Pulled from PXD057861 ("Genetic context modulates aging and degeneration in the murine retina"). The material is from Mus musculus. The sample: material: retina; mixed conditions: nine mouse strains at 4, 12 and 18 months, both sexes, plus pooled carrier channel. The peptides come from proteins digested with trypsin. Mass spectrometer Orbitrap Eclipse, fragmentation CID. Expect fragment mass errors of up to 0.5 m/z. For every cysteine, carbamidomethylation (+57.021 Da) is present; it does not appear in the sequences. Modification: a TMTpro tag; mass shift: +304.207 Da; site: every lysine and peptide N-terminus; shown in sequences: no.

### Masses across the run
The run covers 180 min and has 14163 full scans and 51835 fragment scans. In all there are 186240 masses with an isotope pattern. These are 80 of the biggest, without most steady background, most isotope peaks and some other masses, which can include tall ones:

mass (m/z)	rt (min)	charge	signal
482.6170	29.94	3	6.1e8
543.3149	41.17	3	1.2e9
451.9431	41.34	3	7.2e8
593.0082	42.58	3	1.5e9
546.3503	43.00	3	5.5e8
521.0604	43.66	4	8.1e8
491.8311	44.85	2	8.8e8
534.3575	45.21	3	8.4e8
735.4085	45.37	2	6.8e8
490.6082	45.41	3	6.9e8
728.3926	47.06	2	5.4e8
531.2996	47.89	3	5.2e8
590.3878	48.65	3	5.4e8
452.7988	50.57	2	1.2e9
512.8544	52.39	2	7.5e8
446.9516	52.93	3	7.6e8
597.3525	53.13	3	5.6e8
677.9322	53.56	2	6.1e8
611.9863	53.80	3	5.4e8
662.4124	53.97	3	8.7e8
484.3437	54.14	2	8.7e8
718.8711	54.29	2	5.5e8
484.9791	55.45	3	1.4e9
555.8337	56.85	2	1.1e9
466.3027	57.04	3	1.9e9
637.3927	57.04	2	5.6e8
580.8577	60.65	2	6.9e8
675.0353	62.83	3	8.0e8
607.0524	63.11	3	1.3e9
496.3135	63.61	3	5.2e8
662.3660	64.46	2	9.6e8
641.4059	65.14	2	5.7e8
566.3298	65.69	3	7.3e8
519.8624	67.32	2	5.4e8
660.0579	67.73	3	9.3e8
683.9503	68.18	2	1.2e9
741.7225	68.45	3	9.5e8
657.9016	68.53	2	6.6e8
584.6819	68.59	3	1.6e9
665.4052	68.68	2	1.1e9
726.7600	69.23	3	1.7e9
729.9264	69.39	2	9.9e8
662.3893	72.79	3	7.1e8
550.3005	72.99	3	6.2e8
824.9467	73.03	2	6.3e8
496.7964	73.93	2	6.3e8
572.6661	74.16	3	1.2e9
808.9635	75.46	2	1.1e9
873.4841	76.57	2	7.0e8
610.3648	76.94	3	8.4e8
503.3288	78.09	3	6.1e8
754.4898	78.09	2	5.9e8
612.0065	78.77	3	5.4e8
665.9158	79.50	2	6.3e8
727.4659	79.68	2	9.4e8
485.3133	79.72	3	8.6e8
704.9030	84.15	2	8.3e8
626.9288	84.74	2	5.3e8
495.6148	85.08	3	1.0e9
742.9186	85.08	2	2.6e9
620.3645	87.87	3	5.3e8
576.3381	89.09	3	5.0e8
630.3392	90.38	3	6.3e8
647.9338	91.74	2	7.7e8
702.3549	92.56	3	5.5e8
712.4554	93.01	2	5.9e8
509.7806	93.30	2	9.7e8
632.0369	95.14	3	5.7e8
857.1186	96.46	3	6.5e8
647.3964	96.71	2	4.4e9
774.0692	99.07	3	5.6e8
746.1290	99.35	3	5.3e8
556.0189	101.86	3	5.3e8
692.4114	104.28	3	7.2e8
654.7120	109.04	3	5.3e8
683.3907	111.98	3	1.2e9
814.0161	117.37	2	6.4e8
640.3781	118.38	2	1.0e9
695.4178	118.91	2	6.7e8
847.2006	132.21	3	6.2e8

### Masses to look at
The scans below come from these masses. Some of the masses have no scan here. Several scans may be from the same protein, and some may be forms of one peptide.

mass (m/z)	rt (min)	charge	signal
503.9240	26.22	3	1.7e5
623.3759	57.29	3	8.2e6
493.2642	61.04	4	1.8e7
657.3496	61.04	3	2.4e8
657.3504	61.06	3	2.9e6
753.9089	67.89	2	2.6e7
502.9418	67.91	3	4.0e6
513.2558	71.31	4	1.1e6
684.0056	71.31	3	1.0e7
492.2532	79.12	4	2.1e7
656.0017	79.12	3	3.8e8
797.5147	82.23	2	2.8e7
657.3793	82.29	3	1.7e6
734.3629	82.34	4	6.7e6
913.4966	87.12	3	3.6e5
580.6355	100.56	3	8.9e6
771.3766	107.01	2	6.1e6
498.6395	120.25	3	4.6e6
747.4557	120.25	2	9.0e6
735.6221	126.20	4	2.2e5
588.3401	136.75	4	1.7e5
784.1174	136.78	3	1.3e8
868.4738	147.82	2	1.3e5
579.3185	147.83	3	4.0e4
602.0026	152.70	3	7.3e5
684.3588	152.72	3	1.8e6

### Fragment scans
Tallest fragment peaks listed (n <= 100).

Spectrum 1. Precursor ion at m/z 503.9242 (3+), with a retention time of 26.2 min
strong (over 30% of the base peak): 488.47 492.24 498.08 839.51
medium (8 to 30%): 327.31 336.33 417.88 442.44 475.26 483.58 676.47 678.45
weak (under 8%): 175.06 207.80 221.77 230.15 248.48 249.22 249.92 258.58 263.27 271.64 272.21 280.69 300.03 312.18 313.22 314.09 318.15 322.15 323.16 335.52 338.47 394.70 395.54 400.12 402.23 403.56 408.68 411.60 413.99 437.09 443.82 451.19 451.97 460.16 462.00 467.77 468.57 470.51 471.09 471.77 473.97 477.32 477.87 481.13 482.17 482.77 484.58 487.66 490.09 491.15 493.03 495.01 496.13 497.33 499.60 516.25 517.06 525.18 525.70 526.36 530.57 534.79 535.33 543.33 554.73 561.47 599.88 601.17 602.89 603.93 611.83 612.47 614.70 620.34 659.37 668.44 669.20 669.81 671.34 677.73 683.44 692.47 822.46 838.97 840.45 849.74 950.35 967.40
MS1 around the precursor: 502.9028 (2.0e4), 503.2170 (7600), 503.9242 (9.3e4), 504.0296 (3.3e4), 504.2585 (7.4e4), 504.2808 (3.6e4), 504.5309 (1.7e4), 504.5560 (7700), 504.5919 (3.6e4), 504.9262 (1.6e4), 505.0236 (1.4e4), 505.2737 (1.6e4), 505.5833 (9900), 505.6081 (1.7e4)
Matched peaks: 327.31 = b3-H2O^2, 336.33 = b3^2, 417.88 = b4^2, 442.44 = b1, 475.26 = y7-H2O^2, 516.25 = y4, 534.79 = y8^2, 543.33 = b2, 668.44 = b8^2, 671.34 = b3, 676.47 = y5, 839.51 = y6, 840.45 = y6 M+1, 967.40 = y7
Putative peptide: HTQYCNNIR (very strong)
Protein: Ubiquitin-like modifier-activating enzyme 1 (Uba1, Q02053)

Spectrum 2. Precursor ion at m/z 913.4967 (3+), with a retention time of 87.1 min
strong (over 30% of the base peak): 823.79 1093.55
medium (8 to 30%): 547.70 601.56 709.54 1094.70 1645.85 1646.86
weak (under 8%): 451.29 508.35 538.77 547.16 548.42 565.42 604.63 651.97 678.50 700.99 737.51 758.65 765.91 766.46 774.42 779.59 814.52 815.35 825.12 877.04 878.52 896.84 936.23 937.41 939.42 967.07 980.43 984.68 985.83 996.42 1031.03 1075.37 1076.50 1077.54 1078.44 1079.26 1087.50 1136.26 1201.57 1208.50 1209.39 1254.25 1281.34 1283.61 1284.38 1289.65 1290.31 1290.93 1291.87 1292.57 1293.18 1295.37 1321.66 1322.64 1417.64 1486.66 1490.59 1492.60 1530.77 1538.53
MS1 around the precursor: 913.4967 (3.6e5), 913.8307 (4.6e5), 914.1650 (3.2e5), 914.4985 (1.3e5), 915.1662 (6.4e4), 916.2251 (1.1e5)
Matched peaks: 451.29 = y1, 547.70 = y7^2, 565.42 = y2, 601.56 = b5^2, 651.97 = b6^2, 678.50 = y3, 709.54 = a1 or b7^2, 765.91 = b8^2, 779.59 = y4, 814.52 = b9-H2O^2, 823.79 = b9^2, 939.42 = y5, 996.42 = y6, 1031.03 = b13^2, 1093.55 = y7, 1094.70 = y7 M+1, 1208.50 = y8, 1209.39 = y8 M+1, 1321.66 = y9, 1417.64 = b7, 1645.85 = b9, 1646.86 = b9 M+1
Putative peptide: KFMADTDLDPGCTLNK (very strong)
Protein: Threonine--tRNA ligase 1, cytoplasmic (Tars1, Q9D0R2)

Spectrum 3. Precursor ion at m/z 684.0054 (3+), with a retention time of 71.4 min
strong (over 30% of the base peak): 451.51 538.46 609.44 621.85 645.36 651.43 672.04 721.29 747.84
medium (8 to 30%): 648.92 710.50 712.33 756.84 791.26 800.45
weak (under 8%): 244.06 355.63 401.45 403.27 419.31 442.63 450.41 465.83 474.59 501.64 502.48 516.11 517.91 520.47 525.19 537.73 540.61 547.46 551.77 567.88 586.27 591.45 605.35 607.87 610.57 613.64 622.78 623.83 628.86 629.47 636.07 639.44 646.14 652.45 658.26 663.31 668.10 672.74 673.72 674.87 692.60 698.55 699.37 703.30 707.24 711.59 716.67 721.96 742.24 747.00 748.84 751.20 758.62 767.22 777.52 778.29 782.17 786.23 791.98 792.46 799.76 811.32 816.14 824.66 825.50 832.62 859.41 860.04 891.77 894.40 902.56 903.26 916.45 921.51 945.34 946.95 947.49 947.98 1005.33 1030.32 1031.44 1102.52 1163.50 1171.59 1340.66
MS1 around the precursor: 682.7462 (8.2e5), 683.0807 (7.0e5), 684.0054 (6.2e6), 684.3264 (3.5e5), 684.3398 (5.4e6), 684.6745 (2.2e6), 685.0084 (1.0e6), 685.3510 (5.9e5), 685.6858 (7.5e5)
Matched peaks: 419.31 = b1, 451.51 = y1, 538.46 = y2, 551.77 = b8^2, 586.27 = b9-H3PO4^2, 591.45 = y3-H2O, 609.44 = y3, 610.57 = y3 M+1, 621.85 = b10-H3PO4^2, 629.47 = b3, 651.43 = parent-H3PO4^3, 710.50 = y4, 712.33 = b11-H2O^2, 721.29 = b11^2, 747.84 = b12-H2O^2, 756.84 = b12^2, 791.26 = b13-H2O^2, 800.45 = b13^2, 1031.44 = b7, 1102.52 = b8, 1171.59 = b9-H3PO4
Putative peptide: NPLGDDDAS[Phospho]ATASK (very strong)
Protein: Rhodopsin (Rho, P15409)

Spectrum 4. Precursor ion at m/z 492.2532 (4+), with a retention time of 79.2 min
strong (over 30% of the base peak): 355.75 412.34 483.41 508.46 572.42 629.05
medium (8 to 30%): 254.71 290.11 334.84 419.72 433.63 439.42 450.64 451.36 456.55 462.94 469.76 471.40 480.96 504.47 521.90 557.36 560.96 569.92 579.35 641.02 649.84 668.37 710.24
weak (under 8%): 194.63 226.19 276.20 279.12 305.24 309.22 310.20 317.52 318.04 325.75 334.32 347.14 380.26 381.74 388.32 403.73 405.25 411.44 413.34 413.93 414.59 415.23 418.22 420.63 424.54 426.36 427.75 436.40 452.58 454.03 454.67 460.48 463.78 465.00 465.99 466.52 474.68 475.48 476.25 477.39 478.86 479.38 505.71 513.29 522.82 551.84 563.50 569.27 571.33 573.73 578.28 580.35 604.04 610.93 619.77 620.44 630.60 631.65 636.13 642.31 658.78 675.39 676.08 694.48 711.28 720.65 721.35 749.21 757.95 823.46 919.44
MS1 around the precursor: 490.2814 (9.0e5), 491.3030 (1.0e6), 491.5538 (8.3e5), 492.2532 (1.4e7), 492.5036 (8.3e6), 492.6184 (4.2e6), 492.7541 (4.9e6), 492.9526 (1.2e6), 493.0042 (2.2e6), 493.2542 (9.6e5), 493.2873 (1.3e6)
Matched peaks: 254.71 = y2^2, 334.84 = y3^2, 355.75 = b3^2, 412.34 = b4^2, 451.36 = y1, 462.94 = b5^2, 471.40 = y5^2, 504.47 = b6-H2O^2, 508.46 = y2, 521.90 = y6^2, 560.96 = b7-H2O^2, 569.92 = b7^2, 572.42 = y7^2, 579.35 = b2, 580.35 = b2 M+1, 629.05 = y8^2, 641.02 = b8-H2O^2, 649.84 = b8^2, 668.37 = y3, 694.48 = y9^2, 710.24 = b3, 711.28 = b3 M+1, 823.46 = b4
Putative peptide: NCMLTTLCCGK (very strong)
Protein: Rhodopsin (Rho, P15409)

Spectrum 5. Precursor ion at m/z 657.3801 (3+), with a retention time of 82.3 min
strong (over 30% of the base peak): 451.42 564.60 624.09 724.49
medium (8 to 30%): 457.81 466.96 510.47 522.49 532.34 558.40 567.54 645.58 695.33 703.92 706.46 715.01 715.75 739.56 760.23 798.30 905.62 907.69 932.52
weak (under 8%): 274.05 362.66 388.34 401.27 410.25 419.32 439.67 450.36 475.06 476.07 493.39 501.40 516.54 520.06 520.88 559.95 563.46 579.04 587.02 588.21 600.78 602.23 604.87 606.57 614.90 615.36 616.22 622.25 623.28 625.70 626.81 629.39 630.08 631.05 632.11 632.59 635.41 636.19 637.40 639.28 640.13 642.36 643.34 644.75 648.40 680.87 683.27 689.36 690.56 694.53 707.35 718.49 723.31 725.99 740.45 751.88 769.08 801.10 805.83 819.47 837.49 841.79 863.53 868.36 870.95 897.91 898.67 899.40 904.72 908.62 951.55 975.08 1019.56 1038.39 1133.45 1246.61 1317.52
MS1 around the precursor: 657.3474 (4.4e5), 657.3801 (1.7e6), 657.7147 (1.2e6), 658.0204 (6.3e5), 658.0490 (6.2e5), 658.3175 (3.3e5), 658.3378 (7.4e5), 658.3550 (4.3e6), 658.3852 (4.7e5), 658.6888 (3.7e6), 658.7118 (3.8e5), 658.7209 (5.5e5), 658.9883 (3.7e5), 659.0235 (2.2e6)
Matched peaks: 451.42 = y1, 457.81 = b6-H2O^2, 466.96 = b6^2, 493.39 = b2, 510.47 = b7^2, 558.40 = b8-H2O^2, 564.60 = y2, 567.54 = b8^2 or y7-H2O^2, 624.09 = b9^2, 695.33 = b10-H2O^2 or b10-NH3^2, 703.92 = b10^2, 706.46 = y3-H2O, 707.35 = y3-H2O M+1, 718.49 = b4, 724.49 = y3, 739.56 = y10^2, 760.23 = b11^2, 819.47 = b5, 837.49 = y4, 932.52 = b6, 951.55 = y5, 1019.56 = b7
Putative peptide: TSPQTLSNLCLK (very strong)
Protein: Protein argonaute-1 (Ago1, Q8CJG1) (or a close relative)

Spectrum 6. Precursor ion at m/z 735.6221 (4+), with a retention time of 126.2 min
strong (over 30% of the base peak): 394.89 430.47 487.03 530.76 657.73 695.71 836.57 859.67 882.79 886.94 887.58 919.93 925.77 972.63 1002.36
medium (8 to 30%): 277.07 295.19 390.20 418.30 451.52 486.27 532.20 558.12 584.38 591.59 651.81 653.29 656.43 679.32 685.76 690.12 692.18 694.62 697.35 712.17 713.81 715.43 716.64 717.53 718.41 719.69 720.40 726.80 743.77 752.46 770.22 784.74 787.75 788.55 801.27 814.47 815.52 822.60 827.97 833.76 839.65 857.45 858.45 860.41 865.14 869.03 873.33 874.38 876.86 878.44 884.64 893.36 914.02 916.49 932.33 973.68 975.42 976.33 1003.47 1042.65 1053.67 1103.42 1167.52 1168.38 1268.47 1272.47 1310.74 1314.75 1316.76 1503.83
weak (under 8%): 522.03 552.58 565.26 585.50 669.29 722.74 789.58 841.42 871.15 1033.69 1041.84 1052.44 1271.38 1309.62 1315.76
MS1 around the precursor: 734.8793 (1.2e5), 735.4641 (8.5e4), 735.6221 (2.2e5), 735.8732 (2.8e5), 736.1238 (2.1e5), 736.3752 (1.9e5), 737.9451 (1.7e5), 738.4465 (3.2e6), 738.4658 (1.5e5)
Matched peaks: 277.07 = y2-H2O, 295.19 = y2, 394.89 = b5^2, 418.30 = b1, 430.47 = b6^2, 487.03 = b7^2, 669.29 = y5, 695.71 = b11^2, 717.53 = b4, 752.46 = b12^2 or y6-H2O, 770.22 = y6, 801.27 = b13^2, 836.57 = b14^2, 857.45 = y7, 858.45 = y7 M+1, 859.67 = b6, 886.94 = b15^2, 972.63 = b7, 973.68 = b7 M+1, 1041.84 = b8-H2O, 1052.44 = y9-H2O, 1167.52 = y10, 1268.47 = y11, 1503.83 = b12
Putative peptide: IVTVAAISQDSNPATPNVSTNMEEF (strong)
Protein: Transcription factor Sp4 (Sp4, Q62445)

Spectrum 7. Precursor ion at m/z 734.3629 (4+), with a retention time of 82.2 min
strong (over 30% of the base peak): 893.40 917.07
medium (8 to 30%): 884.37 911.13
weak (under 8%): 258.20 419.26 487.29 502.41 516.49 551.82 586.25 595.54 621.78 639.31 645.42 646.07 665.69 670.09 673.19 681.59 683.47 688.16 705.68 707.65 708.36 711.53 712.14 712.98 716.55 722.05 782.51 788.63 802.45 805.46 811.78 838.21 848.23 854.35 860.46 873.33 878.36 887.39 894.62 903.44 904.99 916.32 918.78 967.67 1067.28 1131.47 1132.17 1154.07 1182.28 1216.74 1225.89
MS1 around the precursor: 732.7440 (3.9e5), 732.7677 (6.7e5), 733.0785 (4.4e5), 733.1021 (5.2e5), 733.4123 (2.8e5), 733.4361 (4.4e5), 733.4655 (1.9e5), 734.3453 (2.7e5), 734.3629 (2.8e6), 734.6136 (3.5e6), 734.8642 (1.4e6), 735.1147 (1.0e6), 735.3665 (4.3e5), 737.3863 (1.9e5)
Matched peaks: 673.19 = y7, 884.37 = b21-H3PO4^3, 893.40 = b20^3, 916.32 = b6, 917.07 = y15^2, 1131.47 = b16^2, 1182.28 = b17^2
Putative peptide: NPLGDDDAS[Phospho]ATASKTETSQVAPA (weak); or NPLGDDDASATAS[Phospho]KTETSQVAPA (very weak); or NPLGDDDASAT[Phospho]ASKTETSQVAPA (very weak)
Same sequence; the site is what is uncertain.
Protein: Rhodopsin (Rho, P15409)

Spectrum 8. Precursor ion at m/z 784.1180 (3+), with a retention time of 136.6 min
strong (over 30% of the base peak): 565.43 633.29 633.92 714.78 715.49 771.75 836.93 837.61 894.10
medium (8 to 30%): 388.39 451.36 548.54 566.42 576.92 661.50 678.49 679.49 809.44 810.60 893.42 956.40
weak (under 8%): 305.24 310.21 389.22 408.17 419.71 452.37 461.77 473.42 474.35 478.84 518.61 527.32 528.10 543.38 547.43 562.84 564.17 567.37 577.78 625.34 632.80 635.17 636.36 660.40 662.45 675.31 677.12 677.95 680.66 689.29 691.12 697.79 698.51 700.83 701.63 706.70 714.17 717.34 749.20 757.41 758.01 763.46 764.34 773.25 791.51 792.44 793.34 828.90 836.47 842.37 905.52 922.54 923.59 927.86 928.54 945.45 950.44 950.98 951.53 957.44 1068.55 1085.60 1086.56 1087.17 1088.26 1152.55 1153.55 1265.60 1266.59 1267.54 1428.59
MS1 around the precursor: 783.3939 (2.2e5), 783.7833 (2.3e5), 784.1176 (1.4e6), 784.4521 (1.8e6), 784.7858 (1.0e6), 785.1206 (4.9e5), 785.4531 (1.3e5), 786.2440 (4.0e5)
Matched peaks: 451.36 = y1, 452.37 = y1 M+1, 461.77 = y5^2, 527.32 = b7^2, 547.43 = y2-H2O, 548.54 = y2-NH3 or b3-H2O, 565.43 = y2, 576.92 = b8^2, 633.29 = b9^2, 660.40 = y3-H2O, 661.50 = y3-NH3 or b4-H2O, 678.49 = y3, 714.78 = b10^2, 771.75 = b11^2, 792.44 = y4-NH3, 793.34 = y4-NH3 M+1, 809.44 = y4, 810.60 = y4 M+1, 836.93 = b12^2 or y11^2, 893.42 = y12^2 or b13^2, 922.54 = y5, 923.59 = y5 M+1, 956.40 = b6, 957.44 = b6 M+1, 1068.55 = y6-NH3, 1085.60 = y6, 1086.56 = y6 M+1, 1152.55 = b8, 1153.55 = b8 M+1, 1265.60 = b9, 1266.59 = b9 M+1
Putative peptide: SSSIYNPVIYIMLNK (very strong)
Protein: Rhodopsin (Rho, P15409)

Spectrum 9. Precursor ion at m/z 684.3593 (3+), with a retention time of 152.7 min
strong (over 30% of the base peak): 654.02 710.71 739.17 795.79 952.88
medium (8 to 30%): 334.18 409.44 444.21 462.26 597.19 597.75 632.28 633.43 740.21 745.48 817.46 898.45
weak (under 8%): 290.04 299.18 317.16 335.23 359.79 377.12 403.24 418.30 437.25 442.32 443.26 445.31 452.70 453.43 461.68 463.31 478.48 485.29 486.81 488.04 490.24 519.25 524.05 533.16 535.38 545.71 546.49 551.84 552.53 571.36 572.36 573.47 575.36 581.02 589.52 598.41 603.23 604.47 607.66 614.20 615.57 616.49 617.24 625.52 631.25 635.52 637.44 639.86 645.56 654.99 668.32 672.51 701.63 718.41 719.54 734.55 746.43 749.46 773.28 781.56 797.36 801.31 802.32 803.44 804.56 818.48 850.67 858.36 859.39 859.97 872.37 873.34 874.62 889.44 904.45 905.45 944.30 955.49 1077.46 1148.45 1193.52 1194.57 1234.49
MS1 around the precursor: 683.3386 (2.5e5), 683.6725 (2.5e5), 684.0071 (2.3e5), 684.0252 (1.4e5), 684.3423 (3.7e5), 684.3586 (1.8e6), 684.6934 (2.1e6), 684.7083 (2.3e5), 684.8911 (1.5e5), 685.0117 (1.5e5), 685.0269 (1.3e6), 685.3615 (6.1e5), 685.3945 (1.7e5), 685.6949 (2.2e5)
Matched peaks: 334.18 = y2, 409.44 = b4^2, 444.21 = y3-H2O, 462.26 = y3, 463.31 = y3 M+1, 575.36 = y4, 597.75 = b7^2, 604.47 = b2, 632.28 = y5, 633.43 = y5 M+1, 654.02 = b8^2, 710.71 = b9^2, 718.41 = b3, 719.54 = b3 M+1, 739.17 = b10^2, 745.48 = y6, 746.43 = y6 M+1, 795.79 = b11^2, 817.46 = b4, 818.48 = b4 M+1, 952.88 = b13^2
Putative peptide: LWNVSCELLGIQWE (very strong)
Protein: Retinol dehydrogenase 12 (Rdh12, Q8BYK4)

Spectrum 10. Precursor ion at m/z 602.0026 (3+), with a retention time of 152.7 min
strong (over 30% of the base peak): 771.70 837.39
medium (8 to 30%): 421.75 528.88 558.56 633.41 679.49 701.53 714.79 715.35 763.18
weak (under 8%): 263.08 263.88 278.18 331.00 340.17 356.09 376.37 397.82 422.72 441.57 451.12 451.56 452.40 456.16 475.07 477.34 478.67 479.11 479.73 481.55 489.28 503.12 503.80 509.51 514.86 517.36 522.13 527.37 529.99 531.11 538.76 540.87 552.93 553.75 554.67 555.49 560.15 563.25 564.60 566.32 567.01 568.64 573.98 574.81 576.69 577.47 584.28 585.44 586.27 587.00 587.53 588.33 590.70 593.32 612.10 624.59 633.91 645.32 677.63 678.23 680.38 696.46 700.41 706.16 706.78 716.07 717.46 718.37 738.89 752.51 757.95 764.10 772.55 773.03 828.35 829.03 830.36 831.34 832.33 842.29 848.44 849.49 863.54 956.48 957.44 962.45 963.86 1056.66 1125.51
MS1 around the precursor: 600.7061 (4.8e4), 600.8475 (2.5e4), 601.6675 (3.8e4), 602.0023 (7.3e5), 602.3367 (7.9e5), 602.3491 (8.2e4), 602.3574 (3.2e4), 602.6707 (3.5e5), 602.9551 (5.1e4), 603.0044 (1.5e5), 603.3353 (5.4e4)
Relative to scan 8, the neutral mass is about 546.35 Da lighter. The peaks in common include that scan's b6, b7^2, b9^2 and b11^2. Shifted by that mass: scan 8's y4 to 263.08 (y2 here).
Matched peaks: 263.08 = y2, 421.75 = b5^2, 527.37 = b7^2, 566.32 = b3, 633.41 = b9^2, 679.49 = b4, 680.38 = b4 M+1, 715.35 = b10^2, 771.70 = b11^2, 837.39 = b12^2, 842.29 = b5, 848.44 = y7, 849.49 = y7 M+1, 956.48 = b6
Putative peptide: SSSIYNPVIYIML (strong)
Protein: Rhodopsin (Rho, P15409)

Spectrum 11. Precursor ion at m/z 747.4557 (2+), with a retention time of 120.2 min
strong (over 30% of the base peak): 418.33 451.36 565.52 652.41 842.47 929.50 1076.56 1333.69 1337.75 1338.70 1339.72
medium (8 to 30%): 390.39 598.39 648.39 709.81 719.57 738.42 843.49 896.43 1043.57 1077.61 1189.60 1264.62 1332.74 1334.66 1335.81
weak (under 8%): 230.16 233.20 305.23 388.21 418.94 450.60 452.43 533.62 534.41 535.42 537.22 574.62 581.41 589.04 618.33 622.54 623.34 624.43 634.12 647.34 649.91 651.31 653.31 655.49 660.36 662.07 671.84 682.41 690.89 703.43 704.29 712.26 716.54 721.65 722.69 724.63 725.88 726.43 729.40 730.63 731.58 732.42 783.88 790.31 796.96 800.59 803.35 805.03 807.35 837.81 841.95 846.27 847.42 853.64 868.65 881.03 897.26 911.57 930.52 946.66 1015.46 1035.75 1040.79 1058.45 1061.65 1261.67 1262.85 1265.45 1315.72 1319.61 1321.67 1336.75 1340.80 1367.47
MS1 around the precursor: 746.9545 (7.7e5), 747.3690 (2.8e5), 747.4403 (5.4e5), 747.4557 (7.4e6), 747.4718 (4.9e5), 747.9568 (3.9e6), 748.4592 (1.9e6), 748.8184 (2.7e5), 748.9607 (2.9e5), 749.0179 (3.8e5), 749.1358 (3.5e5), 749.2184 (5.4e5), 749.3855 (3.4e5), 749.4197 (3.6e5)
Matched peaks: 390.39 = a1, 418.33 = b1, 451.36 = y1, 452.43 = y1 M+1, 565.52 = b2, 581.41 = y2-NH3, 598.39 = y2, 624.43 = a3, 652.41 = b3, 653.31 = b3 M+1, 738.42 = parent-H2O^2, 842.47 = y4, 843.49 = y4 M+1, 896.43 = b5, 897.26 = b5 M+1, 911.57 = y5-H2O, 929.50 = y5, 930.52 = y5 M+1, 1043.57 = b6, 1076.56 = y6, 1077.61 = y6 M+1
Putative peptide: LFSPFFK (strong)
Protein: Retinol dehydrogenase 12 (Rdh12, Q8BYK4)

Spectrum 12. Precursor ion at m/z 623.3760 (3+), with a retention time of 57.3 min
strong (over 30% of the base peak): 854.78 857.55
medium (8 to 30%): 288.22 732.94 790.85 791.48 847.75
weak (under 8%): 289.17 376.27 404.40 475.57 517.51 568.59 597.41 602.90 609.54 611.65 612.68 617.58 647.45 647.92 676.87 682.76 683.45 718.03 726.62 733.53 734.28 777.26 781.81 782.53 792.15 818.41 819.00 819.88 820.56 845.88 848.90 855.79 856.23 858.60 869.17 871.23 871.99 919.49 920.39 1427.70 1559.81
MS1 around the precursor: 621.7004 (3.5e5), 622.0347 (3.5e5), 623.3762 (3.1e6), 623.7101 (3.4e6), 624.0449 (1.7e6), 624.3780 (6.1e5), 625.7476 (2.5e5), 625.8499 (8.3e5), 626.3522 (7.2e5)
Matched peaks: 288.22 = y2, 404.40 = b1, 475.57 = b3^2, 568.59 = b5^2, 602.90 = b6-H2O^2, 726.62 = b9^2, 732.94 = y11^2, 733.53 = y7, 790.85 = b10^2, 847.75 = b11^2, 919.49 = y9
Putative peptide: VLKGESAASEIR (very strong)
Protein: Retinol dehydrogenase 12 (Rdh12, Q8BYK4)

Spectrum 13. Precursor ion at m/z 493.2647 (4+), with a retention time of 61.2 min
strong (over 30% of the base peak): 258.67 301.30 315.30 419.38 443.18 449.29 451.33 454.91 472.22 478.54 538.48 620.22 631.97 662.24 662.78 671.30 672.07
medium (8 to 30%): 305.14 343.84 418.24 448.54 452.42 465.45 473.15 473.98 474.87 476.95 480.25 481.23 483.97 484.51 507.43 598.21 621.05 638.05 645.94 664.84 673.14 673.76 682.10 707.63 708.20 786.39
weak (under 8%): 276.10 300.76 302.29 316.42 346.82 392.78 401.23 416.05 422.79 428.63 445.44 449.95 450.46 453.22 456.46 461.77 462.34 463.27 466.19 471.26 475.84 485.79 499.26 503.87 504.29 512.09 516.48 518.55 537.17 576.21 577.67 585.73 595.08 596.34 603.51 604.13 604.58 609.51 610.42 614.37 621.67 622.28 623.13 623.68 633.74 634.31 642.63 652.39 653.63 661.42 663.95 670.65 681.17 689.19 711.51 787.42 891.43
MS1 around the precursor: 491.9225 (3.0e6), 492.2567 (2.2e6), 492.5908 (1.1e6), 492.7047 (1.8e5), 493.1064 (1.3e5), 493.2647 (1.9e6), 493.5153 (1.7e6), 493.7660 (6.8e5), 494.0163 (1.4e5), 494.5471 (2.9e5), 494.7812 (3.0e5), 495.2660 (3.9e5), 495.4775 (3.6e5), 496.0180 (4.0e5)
Relative to scan 3, this peptide measures about 79.96 Da lighter. Recurring here: that scan's b1, y1, y2 and y3.
Matched peaks: 419.38 = b1, 451.33 = y1, 452.42 = y1 M+1, 507.43 = b7-H2O^2, 538.48 = y2, 609.51 = y3, 671.30 = y11^2, 708.20 = b12-H2O^2
Putative peptide: NPLGDDDASATASK (very strong)
Protein: Rhodopsin (Rho, P15409)

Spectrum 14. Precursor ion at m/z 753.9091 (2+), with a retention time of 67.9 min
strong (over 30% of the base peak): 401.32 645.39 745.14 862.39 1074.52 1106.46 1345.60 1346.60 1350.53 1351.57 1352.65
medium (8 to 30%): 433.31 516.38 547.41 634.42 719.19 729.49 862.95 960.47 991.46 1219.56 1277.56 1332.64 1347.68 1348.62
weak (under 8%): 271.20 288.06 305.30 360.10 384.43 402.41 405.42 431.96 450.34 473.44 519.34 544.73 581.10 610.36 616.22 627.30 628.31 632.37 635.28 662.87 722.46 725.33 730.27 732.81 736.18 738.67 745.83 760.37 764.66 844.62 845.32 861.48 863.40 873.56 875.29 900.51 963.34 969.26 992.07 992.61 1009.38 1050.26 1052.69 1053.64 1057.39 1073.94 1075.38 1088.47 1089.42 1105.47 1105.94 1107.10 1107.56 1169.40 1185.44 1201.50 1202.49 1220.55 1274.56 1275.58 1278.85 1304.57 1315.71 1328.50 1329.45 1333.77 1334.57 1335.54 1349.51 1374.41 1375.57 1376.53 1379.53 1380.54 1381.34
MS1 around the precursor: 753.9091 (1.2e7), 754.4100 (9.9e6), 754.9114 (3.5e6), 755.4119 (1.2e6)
Matched peaks: 271.20 = y2-NH3, 401.32 = y3, 402.41 = y3 M+1, 433.31 = b1, 516.38 = y4, 547.41 = b2, 627.30 = y5-H2O, 634.42 = b3, 635.28 = b3 M+1, 645.39 = y5, 729.49 = b4-H2O, 745.14 = parent-H2O^2, 845.32 = b5-NH3, 862.39 = b5, 873.56 = y7, 960.47 = y8, 991.46 = b6, 1074.52 = y9, 1075.38 = y9 M+1, 1088.47 = b7-H2O, 1089.42 = b7-NH3, 1106.46 = b7, 1201.50 = b8-H2O, 1202.49 = b8-NH3, 1219.56 = b8, 1220.55 = b8 M+1, 1332.64 = b9, 1333.77 = b9 M+1
Putative peptide: QNSLDEDLIR (very strong)
Protein: Ubiquitin-like modifier-activating enzyme 1 (Uba1, Q02053)

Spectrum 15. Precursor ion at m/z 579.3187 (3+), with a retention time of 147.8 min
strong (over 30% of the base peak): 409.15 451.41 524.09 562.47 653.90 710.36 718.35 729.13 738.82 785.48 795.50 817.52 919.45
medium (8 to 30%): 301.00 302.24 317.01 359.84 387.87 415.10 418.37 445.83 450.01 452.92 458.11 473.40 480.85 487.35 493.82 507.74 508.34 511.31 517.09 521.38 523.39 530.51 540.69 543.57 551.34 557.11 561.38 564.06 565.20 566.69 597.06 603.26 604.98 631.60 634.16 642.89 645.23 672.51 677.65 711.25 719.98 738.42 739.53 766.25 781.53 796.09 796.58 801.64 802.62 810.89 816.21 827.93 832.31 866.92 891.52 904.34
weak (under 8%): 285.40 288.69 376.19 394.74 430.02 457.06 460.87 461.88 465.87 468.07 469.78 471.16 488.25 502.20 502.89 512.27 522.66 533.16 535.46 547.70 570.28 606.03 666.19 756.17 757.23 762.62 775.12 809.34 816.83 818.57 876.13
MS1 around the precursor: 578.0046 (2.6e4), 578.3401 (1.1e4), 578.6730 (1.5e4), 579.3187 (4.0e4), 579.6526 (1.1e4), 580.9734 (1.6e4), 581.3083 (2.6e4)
Relative to scan 9, the neutral mass is about 315.12 Da lighter. Shared peaks include scan 9's b3, b4, b8^2, b9^2, b10^2 and b11^2. Moved by the same mass: scan 9's y5 to 317.01 (y3 here).
Matched peaks: 317.01 = y3, 418.37 = b1, 524.09 = b6-H2O^2, 653.90 = b8^2, 672.51 = y6, 710.36 = b9^2, 718.35 = b3, 738.82 = b10^2, 795.50 = b11^2, 817.52 = b4, 818.57 = b4 M+1, 832.31 = y7, 919.45 = y8
Putative peptide: LWNVSCELLGIQ (very strong)
Protein: Retinol dehydrogenase 12 (Rdh12, Q8BYK4)

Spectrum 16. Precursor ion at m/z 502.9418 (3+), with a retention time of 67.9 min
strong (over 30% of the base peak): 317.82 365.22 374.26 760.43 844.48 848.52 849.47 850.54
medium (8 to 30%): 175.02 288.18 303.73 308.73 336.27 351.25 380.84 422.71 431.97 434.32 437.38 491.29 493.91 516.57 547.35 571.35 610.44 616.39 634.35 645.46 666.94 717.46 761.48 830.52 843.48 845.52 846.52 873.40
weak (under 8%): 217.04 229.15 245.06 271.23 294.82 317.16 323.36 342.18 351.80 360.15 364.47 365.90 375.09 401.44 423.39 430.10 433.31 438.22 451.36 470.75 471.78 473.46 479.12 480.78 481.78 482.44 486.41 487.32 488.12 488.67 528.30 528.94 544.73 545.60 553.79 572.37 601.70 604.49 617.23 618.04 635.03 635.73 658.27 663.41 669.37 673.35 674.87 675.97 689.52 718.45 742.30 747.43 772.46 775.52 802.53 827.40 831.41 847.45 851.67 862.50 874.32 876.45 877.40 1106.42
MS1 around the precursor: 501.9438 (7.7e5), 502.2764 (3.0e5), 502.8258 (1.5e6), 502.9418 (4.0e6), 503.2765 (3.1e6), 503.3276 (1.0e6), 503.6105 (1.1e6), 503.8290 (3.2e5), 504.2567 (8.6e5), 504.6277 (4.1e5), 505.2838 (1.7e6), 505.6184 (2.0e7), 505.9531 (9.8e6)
The same neutral mass as scan 14, in a different charge state and at about the same time. The peaks in common include scan 14's b2, b3, b5, b7, y3, y4, y5 and y7.
Matched peaks: 175.02 = y1, 271.23 = y2-NH3, 288.18 = y2, 317.82 = b3^2, 323.36 = y5^2, 374.26 = b4^2, 380.84 = y6^2, 401.44 = y3, 422.71 = b5-H2O^2, 431.97 = b5^2, 433.31 = b1, 437.38 = y7^2, 480.78 = y8^2, 516.57 = y4, 547.35 = b2, 553.79 = b7^2, 610.44 = b8^2, 616.39 = b3-H2O, 617.23 = b3-H2O M+1, 634.35 = b3, 645.46 = y5, 666.94 = b9^2, 747.43 = b4, 760.43 = y6, 761.48 = y6 M+1, 844.48 = b5-H2O, 845.52 = b5-H2O M+1, 862.50 = b5, 873.40 = y7, 874.32 = y7 M+1, 1106.42 = b7
Putative peptide: QNSLDEDLIR (very strong)
Protein: Ubiquitin-like modifier-activating enzyme 1 (Uba1, Q02053)

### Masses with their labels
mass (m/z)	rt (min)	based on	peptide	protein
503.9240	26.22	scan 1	HTQYCNNIR	Uba1
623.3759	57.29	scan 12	VLKGESAASEIR	Rdh12
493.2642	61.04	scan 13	NPLGDDDASATASK	Rho
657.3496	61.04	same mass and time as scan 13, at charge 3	NPLGDDDASATASK	Rho
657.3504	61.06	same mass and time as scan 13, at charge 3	NPLGDDDASATASK	Rho
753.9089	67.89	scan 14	QNSLDEDLIR	Uba1
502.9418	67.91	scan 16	QNSLDEDLIR	Uba1
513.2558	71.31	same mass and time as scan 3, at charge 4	NPLGDDDAS[Phospho]ATASK	Rho
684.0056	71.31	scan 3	NPLGDDDAS[Phospho]ATASK	Rho
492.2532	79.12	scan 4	NCMLTTLCCGK	Rho
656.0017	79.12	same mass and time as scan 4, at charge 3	NCMLTTLCCGK	Rho
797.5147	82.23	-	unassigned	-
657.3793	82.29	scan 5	TSPQTLSNLCLK	Ago1 (or a close relative)
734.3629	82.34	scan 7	NPLGDDDAS[Phospho]ATASKTETSQVAPA (site uncertain)	Rho
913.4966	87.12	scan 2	KFMADTDLDPGCTLNK	Tars1
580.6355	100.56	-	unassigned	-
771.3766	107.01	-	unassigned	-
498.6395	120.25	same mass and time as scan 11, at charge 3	LFSPFFK	Rdh12
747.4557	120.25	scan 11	LFSPFFK	Rdh12
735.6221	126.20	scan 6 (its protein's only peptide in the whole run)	IVTVAAISQDSNPATPNVSTNMEEF	Sp4 (rests on one peptide)
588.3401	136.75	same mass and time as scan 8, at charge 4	SSSIYNPVIYIMLNK	Rho
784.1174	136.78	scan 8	SSSIYNPVIYIMLNK	Rho
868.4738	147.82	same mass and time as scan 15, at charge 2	LWNVSCELLGIQ	Rdh12
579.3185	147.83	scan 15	LWNVSCELLGIQ	Rdh12
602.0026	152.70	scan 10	SSSIYNPVIYIML	Rho
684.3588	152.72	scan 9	LWNVSCELLGIQWE	Rdh12

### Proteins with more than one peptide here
- Scans 1, 14 and 16: 2 peptides of Ubiquitin-like modifier-activating enzyme 1 (Uba1, Q02053). These scans cover residues 375-384 and 715-723 of its 1058 residues.
- Scans 3, 4, 7, 8, 10 and 13: 5 peptides of Rhodopsin (Rho, P15409). These scans cover residues 297-311 and 315-348 of its 348 residues.
- Scans 9, 11, 12 and 15: 4 peptides of Retinol dehydrogenase 12 (Rdh12, Q8BYK4). These scans cover residues 73-84, 250-256 and 303-316 of its 316 residues.